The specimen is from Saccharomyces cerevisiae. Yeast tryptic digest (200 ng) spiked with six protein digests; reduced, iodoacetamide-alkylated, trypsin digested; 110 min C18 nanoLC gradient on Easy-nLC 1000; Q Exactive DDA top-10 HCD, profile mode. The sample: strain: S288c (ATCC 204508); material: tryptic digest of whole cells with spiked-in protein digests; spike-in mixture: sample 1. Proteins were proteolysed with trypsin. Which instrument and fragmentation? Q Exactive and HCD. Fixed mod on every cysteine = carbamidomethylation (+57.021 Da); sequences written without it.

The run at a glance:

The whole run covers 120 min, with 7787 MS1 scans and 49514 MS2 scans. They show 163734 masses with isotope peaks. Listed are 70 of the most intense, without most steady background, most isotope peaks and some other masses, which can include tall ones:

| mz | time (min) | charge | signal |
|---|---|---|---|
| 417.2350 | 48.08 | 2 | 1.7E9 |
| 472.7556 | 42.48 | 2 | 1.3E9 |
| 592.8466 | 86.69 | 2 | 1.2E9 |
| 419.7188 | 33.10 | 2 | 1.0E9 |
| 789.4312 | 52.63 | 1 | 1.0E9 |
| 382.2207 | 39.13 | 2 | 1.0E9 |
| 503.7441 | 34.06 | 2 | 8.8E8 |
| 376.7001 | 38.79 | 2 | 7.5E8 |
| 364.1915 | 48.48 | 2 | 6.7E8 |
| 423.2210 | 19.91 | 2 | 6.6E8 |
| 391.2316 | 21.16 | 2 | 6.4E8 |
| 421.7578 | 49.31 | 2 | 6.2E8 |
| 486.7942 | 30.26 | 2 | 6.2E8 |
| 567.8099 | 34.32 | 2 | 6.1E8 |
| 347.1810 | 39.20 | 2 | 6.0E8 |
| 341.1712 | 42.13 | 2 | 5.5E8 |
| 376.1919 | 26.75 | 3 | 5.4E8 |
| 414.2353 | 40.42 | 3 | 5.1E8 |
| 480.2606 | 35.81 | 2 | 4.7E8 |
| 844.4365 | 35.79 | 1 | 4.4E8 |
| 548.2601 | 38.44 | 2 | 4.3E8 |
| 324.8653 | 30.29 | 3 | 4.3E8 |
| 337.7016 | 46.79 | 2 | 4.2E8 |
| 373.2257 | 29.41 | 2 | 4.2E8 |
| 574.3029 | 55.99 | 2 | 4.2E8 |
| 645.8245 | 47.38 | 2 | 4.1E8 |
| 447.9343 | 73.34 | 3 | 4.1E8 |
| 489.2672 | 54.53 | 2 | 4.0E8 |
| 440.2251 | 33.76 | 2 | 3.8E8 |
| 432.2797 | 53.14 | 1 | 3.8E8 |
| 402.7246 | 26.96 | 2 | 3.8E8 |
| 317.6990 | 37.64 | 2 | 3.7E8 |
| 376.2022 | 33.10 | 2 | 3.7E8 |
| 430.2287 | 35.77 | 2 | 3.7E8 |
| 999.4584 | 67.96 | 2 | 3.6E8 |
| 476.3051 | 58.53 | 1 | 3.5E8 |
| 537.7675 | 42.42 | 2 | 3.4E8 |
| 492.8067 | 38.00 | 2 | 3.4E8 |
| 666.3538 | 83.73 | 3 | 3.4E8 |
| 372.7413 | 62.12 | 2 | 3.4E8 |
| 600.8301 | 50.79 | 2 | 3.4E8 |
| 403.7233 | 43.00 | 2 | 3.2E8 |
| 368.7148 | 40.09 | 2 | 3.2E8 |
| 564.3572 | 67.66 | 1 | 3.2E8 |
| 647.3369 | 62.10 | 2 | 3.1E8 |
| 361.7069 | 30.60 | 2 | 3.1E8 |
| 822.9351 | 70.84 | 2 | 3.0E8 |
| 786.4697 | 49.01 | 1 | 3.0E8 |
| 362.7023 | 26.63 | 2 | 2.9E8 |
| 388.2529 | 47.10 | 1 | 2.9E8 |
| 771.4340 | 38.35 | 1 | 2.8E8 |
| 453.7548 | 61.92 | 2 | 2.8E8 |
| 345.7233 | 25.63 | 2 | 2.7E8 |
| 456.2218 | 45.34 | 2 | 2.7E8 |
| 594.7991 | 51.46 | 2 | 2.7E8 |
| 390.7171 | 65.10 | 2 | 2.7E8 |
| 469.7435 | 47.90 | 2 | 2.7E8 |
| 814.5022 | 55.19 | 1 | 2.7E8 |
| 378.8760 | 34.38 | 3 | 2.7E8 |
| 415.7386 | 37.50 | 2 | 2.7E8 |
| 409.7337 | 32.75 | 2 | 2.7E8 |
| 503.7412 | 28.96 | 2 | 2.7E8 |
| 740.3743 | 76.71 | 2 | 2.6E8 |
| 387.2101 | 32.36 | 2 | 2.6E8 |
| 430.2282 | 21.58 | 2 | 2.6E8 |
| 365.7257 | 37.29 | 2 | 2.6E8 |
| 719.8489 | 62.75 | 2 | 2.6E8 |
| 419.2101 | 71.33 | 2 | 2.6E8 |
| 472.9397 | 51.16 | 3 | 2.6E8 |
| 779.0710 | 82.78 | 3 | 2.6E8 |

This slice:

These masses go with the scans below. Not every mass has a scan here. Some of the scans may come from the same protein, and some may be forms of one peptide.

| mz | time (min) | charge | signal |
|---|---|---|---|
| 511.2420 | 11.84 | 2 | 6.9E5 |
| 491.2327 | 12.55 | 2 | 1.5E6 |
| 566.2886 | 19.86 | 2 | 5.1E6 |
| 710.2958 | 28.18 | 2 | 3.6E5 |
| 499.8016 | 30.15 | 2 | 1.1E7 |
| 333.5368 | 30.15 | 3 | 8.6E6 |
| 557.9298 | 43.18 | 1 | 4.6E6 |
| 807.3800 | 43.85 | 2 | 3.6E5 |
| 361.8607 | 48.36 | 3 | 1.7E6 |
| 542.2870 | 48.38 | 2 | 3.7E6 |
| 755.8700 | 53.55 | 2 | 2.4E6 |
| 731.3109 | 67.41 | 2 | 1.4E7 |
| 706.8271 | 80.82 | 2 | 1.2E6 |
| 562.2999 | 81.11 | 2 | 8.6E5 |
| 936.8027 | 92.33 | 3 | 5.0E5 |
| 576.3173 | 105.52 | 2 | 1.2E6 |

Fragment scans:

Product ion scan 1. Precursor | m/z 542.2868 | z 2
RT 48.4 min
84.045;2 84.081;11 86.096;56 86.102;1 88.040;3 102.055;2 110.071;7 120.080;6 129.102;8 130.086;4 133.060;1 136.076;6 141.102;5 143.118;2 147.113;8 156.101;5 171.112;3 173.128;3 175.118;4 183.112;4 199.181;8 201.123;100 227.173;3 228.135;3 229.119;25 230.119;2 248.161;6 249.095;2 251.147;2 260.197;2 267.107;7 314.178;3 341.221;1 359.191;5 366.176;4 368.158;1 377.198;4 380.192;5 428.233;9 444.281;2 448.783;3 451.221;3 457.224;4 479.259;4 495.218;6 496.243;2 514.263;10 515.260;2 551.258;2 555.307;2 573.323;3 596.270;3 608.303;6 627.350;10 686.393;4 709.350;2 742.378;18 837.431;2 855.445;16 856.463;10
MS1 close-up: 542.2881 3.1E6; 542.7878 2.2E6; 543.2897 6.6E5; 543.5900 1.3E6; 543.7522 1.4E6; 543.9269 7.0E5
Rank 1: DIIDIHETK (almost certain)
From: Long-chain-fatty-acid--CoA ligase 4 (FAA4, P47912)
Assignments: 84.045 is Imm-E-H2O | 84.081 is Imm-K-NH3 | 86.096 is Imm-L/I | 88.040 is a1 | 102.055 is Imm-E | 110.071 is Imm-H | 129.102 is y1-H2O | 130.086 is y1-NH3 | 147.113 is y1 | 201.123 is a2 | 229.119 is b2 | 248.161 is y2 | 314.178 is y5++ | 359.191 is y3-H2O | 366.176 is int DIH | 368.158 is int HET | 377.198 is y3 | 380.192 is int IHE | 428.233 is y7++ | 457.224 is b4 | 479.259 is int IDIH | 495.218 is int DIHE | 496.243 is y4-H2O | 514.263 is y4 | 627.350 is y5 | 742.378 is y6 | 837.431 is y7-H2O | 855.445 is y7

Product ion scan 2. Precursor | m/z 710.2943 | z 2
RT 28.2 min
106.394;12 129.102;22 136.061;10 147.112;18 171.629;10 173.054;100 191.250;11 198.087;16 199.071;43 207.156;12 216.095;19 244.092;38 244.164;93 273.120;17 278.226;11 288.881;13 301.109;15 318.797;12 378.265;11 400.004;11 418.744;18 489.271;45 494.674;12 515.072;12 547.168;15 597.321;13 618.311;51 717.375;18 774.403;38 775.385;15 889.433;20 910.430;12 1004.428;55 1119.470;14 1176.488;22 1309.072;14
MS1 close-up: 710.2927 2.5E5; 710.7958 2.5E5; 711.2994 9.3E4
Rank 1: N(+0.98)GAGDDDGVEGSTPK (almost certain)
From: Chromatin structure-remodeling complex protein RSC6 (RSC6, P25632)
Assignments: 129.102 is y1-H2O | 147.112 is y1 | 173.054 is b2 | 216.095 is a3 | 244.092 is b3 | 244.164 is y2 | 273.120 is a4 | 301.109 is b4 | 489.271 is y5 | 618.311 is y6 | 717.375 is y7 | 774.403 is y8 | 889.433 is y9 | 1119.470 is y11 | 1176.488 is y12

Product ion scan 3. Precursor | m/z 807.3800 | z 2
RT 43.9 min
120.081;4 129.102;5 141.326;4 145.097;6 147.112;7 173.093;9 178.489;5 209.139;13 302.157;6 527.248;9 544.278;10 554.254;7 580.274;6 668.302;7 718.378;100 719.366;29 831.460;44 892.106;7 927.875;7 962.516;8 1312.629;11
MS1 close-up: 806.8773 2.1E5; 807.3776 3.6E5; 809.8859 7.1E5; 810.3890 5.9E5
Rank 1: none found

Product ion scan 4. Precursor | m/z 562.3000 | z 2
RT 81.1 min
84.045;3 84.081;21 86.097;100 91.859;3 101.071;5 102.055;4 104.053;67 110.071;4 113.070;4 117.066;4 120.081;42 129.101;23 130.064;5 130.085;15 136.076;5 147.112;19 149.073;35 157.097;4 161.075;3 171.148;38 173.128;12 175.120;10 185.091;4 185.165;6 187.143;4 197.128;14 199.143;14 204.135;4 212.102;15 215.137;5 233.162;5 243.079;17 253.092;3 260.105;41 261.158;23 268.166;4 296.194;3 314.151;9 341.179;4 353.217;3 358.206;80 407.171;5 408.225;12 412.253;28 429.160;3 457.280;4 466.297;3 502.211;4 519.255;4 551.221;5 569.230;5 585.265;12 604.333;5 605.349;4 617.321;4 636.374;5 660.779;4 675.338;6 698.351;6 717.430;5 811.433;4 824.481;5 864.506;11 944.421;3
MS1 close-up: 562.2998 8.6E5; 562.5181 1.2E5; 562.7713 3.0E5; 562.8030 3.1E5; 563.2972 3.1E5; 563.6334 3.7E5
Rank 1: MQFIFVPNK (almost certain)
From: DNA polymerase epsilon subunit B (DPB2, P24482)
Assignments: 84.045 is Imm-Q-NH3 | 84.081 is Imm-K-NH3 | 86.097 is Imm-L/I | 101.071 is Imm-Q | 104.053 is Imm-M | 120.081 is Imm-F | 129.101 is y1-H2O | 130.085 is y1-NH3 | 147.112 is y1 | 197.128 is int VP | 212.102 is int PN | 243.079 is b2-NH3 | 260.105 is b2 | 261.158 is y2 | 341.179 is y3-NH3 | 358.206 is y3 | 407.171 is b3 | 408.225 is int FIF | 457.280 is y4 | 604.333 is y5 | 717.430 is y6 | 864.506 is y7

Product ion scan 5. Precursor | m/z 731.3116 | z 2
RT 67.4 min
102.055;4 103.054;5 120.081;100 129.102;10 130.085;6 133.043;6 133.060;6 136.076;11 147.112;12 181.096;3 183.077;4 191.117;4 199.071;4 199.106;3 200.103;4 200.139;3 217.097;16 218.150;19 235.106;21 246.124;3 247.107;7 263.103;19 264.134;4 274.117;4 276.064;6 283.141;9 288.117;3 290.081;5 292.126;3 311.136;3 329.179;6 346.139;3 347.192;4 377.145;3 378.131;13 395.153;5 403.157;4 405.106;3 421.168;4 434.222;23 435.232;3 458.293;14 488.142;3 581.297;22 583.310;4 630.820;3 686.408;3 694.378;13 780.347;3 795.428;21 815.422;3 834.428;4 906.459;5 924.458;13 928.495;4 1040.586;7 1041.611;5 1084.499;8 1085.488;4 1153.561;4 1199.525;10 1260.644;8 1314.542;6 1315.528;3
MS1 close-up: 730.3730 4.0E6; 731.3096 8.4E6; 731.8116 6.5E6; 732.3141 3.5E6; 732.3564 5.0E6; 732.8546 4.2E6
Rank 1: FDDCETLFSEAK (almost certain)
From: Mitochondrial import receptor subunit TOM70 (TOM70, P07213)
Assignments: 102.055 is Imm-E | 120.081 is Imm-F | 129.102 is y1-H2O | 130.085 is y1-NH3 | 133.043 is Imm-C(cam) | 147.112 is y1 | 200.139 is y2-H2O | 218.150 is y2 | 235.106 is a2 | 263.103 is b2 | 276.064 is int DC | 288.117 is int SEA | 290.081 is int CE | 329.179 is y3-H2O | 347.192 is y3 | 378.131 is b3 | 405.106 is int DCE | 434.222 is y4 | 581.297 is y5 | 694.378 is y6 | 795.428 is y7 | 906.459 is y8-H2O | 924.458 is y8 | 1084.499 is y9 | 1199.525 is y10 | 1314.542 is y11 | 1315.528 is b11

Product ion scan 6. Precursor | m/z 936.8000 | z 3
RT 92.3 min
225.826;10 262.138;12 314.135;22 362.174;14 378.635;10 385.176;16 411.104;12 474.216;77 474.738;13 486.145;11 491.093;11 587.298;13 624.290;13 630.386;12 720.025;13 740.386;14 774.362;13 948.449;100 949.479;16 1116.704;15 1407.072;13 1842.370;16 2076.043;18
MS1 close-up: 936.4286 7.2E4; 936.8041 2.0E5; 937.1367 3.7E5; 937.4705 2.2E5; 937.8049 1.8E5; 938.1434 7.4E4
Rank 1: VTQTNPVPVTYPTDAYIPTYLPDDK (about even)
From: Chromatin structure-remodeling complex protein RSC6 (RSC6, P25632), if the peptide is right
Assignments: 262.138 is y2 | 474.216 is y4 | 474.738 is y8++ | 587.298 is y5 | 624.290 is b6-NH3 | 740.386 is b7 | 948.449 is y8

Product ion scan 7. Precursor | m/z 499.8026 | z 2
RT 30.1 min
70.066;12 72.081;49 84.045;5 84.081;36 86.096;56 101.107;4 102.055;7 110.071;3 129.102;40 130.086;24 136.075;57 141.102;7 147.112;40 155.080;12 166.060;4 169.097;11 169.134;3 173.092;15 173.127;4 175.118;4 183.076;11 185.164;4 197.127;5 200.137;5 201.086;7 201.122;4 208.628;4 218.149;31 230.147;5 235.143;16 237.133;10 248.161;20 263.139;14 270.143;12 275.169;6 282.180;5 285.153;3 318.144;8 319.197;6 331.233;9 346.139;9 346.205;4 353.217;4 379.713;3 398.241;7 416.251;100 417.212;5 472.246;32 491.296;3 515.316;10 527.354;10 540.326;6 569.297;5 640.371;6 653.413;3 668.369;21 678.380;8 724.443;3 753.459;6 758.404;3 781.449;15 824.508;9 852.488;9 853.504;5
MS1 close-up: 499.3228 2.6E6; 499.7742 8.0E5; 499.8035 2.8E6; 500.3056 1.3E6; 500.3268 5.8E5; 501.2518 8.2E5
Rank 1: IRSDPVLAK (almost certain)
From: Mitochondrial import receptor subunit TOM70 (TOM70, P07213)
Assignments: 70.066 is Imm-P | 72.081 is Imm-V | 84.081 is Imm-K-NH3 | 86.096 is Imm-L/I | 101.107 is Imm-K | 129.102 is y1-H2O | 130.086 is y1-NH3 | 147.112 is y1 | 200.137 is y2-H2O | 201.122 is y2-NH3 | 218.149 is y2 | 285.153 is b5++ | 331.233 is y3 | 472.246 is b4 | 491.296 is parent-NH3++ | 527.354 is y5 | 569.297 is b5 | 640.371 is a6 | 668.369 is b6 | 753.459 is a7 | 781.449 is b7 | 852.488 is b8

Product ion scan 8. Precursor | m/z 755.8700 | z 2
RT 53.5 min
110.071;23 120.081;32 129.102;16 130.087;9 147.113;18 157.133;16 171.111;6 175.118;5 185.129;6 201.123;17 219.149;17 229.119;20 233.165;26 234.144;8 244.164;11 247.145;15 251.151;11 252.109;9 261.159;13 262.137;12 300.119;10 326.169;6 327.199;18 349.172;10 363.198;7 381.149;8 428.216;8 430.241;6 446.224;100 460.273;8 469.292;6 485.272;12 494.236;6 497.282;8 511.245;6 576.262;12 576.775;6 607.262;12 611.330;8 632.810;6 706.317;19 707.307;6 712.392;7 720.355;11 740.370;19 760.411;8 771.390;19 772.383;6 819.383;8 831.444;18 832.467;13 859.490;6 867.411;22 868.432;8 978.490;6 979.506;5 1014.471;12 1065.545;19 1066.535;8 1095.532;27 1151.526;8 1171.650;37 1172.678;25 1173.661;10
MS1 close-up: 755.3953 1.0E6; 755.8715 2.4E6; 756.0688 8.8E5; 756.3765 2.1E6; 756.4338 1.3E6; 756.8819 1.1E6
Rank 1: FVIHNEPIDPSDK (highly likely)
From: Long-chain-fatty-acid--CoA ligase 4 (FAA4, P47912)
Assignments: 110.071 is Imm-H | 120.081 is Imm-F | 129.102 is y1-H2O | 130.087 is y1-NH3 | 147.113 is y1 | 201.123 is int ID-CO | 219.149 is a2 | 229.119 is int ID | 247.145 is b2 | 251.151 is int IH | 252.109 is int HN | 262.137 is y2 | 300.119 is int DPS | 326.169 is int PID | 349.172 is y3 | 381.149 is int HNE | 428.216 is y4-H2O | 446.224 is y4 | 469.292 is a4 | 494.236 is int IHNE | 497.282 is b4 | 576.262 is y10++ | 611.330 is b5 | 632.810 is y11++ | 740.370 is b6 | 771.390 is y7 | 1014.471 is y9 | 1065.545 is b9 | 1151.526 is y10

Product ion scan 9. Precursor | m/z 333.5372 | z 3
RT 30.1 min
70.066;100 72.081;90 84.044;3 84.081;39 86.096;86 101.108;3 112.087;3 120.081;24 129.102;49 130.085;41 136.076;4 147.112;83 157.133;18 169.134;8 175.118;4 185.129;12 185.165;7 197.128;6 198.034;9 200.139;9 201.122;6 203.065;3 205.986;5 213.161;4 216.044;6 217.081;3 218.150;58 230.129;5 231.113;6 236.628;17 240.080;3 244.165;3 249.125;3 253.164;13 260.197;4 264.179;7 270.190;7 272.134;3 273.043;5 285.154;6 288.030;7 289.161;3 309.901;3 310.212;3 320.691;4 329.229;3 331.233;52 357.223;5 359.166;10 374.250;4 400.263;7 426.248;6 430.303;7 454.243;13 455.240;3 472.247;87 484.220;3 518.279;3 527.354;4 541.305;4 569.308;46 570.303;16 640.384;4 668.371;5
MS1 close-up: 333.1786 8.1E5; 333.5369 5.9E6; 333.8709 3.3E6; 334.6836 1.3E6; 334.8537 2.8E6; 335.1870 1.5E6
Same neutral mass as scan 7, at another charge and at about the same time. Shared peaks include that scan's b4, b5, b5++, b6, y1, y2, y3 and y5.
Rank 1: IRSDPVLAK (almost certain)
From: Mitochondrial import receptor subunit TOM70 (TOM70, P07213)
Assignments: 70.066 is Imm-P | 72.081 is Imm-V | 84.081 is Imm-K-NH3 | 86.096 is Imm-L/I | 101.108 is Imm-K | 112.087 is Imm-R-NH3 | 129.102 is y1-H2O | 130.085 is y1-NH3 | 147.112 is y1 | 157.133 is int LA-CO | 169.134 is int PV-CO | 185.129 is int LA | 185.165 is int VL-CO | 197.128 is int PV | 200.139 is y2-H2O | 201.122 is y2-NH3 | 203.065 is int SD | 213.161 is int VL | 218.150 is y2 | 236.628 is b4++ | 253.164 is b2-NH3 | 264.179 is y5++ | 270.190 is b2 | 285.154 is b5++ | 310.212 is int PVL | 329.229 is a3 | 331.233 is y3 | 357.223 is b3 | 359.166 is int RSD | 430.303 is y4 | 454.243 is b4-H2O | 472.247 is b4 | 527.354 is y5 | 541.305 is a5 | 569.308 is b5 | 668.371 is b6

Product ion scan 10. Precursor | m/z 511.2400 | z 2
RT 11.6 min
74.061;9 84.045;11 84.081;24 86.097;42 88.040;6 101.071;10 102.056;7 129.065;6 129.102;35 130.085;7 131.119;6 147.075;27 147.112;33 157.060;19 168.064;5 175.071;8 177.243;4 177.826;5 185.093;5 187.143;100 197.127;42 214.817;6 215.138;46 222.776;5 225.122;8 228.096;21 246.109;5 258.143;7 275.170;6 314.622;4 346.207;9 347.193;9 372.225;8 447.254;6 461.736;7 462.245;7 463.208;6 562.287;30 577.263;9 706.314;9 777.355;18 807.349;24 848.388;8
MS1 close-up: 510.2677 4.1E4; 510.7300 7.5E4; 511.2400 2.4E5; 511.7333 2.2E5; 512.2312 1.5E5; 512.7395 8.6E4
Rank 1: TLTENDNSK (almost certain)
From: Ras-like protein 2 (RAS2, P01120)
Assignments: 74.061 is a1 | 84.045 is Imm-E-H2O | 84.081 is Imm-K-NH3 | 86.097 is Imm-L/I | 88.040 is Imm-D | 102.056 is Imm-E | 129.102 is y1-H2O | 130.085 is y1-NH3 | 147.112 is y1 | 187.143 is a2 | 197.127 is b2-H2O | 215.138 is b2 | 463.208 is y4 | 577.263 is y5 | 706.314 is y6 | 807.349 is y7

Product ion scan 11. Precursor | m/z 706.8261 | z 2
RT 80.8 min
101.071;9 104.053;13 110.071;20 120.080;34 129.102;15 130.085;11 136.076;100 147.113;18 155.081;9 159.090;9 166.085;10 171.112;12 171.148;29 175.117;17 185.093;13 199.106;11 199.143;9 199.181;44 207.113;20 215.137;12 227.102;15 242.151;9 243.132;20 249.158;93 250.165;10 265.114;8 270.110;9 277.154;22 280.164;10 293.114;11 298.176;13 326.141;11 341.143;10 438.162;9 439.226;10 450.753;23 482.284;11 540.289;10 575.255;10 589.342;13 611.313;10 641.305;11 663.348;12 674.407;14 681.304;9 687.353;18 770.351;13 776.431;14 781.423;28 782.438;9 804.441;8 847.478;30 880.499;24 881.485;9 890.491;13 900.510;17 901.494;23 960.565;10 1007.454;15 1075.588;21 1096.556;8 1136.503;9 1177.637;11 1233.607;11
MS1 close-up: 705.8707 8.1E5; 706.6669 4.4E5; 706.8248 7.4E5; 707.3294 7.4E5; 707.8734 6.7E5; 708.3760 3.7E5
Rank 1: IYEGFLDHANSF (highly likely)
From: General transcription and DNA repair factor IIH subunit TFB6 (TFB6, Q08816)
Assignments: 110.071 is Imm-H | 120.080 is Imm-F | 136.076 is Imm-Y | 166.085 is y1 | 249.158 is a2 | 277.154 is b2 | 575.255 is y5 | 1007.454 is y9 | 1136.503 is y10

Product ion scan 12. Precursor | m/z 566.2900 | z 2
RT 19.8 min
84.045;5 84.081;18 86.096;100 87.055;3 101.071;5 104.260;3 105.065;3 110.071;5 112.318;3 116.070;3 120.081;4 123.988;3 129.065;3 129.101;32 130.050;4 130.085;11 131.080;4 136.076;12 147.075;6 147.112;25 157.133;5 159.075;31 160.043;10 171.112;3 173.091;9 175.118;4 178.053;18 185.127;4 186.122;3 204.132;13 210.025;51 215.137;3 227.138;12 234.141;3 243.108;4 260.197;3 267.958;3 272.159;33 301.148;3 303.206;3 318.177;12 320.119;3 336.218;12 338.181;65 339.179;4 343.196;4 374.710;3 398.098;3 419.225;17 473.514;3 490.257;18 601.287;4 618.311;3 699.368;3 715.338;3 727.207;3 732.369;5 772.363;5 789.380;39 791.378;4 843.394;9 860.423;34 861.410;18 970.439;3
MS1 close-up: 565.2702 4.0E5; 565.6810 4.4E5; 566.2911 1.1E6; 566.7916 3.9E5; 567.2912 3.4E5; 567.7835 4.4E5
Rank 1: TGLAGNQATNGK (almost certain)
From: Ras-like protein 2 (RAS2, P01120)
Assignments: 84.045 is Imm-Q-NH3 | 84.081 is Imm-K-NH3 | 86.096 is Imm-L/I | 87.055 is Imm-N | 101.071 is Imm-Q | 129.065 is int AG | 129.101 is y1-H2O | 130.085 is y1-NH3 | 131.080 is a2 | 147.112 is y1 | 157.133 is int LA-CO | 159.075 is b2 | 171.112 is int GL | 173.091 is int AT | 185.127 is int LA | 186.122 is y2-H2O | 204.132 is y2 | 243.108 is int NQ | 272.159 is b3 | 301.148 is y3-NH3 | 318.177 is y3 | 343.196 is b4 | 419.225 is y4 | 490.257 is y5 | 601.287 is y6-NH3 | 618.311 is y6 | 715.338 is y7-NH3 | 732.369 is y7 | 772.363 is y8-NH3 | 789.380 is y8 | 843.394 is y9-NH3 | 860.423 is y9

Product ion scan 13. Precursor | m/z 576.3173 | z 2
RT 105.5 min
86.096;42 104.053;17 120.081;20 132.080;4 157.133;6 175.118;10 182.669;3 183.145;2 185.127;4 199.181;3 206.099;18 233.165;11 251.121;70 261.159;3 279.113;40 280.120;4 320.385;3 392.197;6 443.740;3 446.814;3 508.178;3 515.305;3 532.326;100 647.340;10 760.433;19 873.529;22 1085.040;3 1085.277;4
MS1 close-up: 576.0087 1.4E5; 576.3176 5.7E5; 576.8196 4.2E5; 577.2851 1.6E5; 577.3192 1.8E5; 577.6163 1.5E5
Rank 1: MFILDPIFR (almost certain)
From: Elongation factor 2 (EFT1, P32324)
Assignments: 86.096 is Imm-L/I | 104.053 is Imm-M | 120.081 is Imm-F | 175.118 is y1 | 233.165 is int FI-CO | 251.121 is a2 | 261.159 is int FI | 279.113 is b2 | 392.197 is b3 | 515.305 is y4-NH3 | 532.326 is y4 | 647.340 is y5 | 760.433 is y6 | 873.529 is y7

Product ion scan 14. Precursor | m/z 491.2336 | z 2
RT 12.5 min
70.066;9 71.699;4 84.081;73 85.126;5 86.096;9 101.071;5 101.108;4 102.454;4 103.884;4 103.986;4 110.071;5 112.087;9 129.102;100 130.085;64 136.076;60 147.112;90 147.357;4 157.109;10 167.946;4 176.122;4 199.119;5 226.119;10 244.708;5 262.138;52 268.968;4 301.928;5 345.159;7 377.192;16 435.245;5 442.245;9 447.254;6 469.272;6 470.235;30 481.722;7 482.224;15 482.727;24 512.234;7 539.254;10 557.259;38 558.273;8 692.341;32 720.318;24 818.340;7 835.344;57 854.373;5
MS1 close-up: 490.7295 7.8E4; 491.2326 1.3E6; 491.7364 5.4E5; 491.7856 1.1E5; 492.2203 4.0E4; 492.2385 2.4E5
Rank 1: RSPESYDK (almost certain)
From: Mitochondrial import receptor subunit TOM70 (TOM70, P07213)
Assignments: 70.066 is Imm-P | 84.081 is Imm-K-NH3 | 101.108 is Imm-K | 112.087 is Imm-R-NH3 | 129.102 is y1-H2O | 130.085 is y1-NH3 | 136.076 is Imm-Y | 147.112 is y1 | 262.138 is y2 | 470.235 is b4 | 482.224 is parent-H2O++ | 482.727 is parent-NH3++ | 512.234 is y4 | 539.254 is b5-H2O | 557.259 is b5 | 720.318 is b6 | 818.340 is b7-NH3 | 835.344 is b7

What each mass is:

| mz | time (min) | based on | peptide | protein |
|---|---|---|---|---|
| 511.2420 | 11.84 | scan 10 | TLTENDNSK | RAS2 |
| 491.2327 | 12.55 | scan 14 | RSPESYDK | TOM70 |
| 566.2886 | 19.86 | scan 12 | TGLAGNQATNGK | RAS2 |
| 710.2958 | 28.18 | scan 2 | N(+0.98)GAGDDDGVEGSTPK | RSC6 |
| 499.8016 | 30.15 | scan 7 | IRSDPVLAK | TOM70 |
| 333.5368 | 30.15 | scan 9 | IRSDPVLAK | TOM70 |
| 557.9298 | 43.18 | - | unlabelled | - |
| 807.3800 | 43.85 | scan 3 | unlabelled | - |
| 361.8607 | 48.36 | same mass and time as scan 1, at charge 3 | DIIDIHETK | FAA4 |
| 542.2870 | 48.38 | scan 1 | DIIDIHETK | FAA4 |
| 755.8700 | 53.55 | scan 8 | FVIHNEPIDPSDK | FAA4 |
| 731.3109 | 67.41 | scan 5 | FDDCETLFSEAK | TOM70 |
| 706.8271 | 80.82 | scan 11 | IYEGFLDHANSF | TFB6 |
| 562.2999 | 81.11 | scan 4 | MQFIFVPNK | DPB2 |
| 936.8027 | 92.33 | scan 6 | VTQTNPVPVTYPTDAYIPTYLPDDK (uncertain) | RSC6, if the peptide is right |
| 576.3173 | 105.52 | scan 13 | MFILDPIFR | EFT1 |

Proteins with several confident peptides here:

- Scans 1 and 8: 2 peptides of Long-chain-fatty-acid--CoA ligase 4 (FAA4, P47912). These scans cover residues 63-71 and 199-211 of its 694 residues.
- Scans 5, 7, 9 and 14: 3 peptides of Mitochondrial import receptor subunit TOM70 (TOM70, P07213). These scans cover residues 293-300, 447-458 and 594-602 of its 617 residues.
- Scans 10 and 12: 2 peptides of Ras-like protein 2 (RAS2, P01120). These scans cover residues 181-189 and 240-251 of its 322 residues.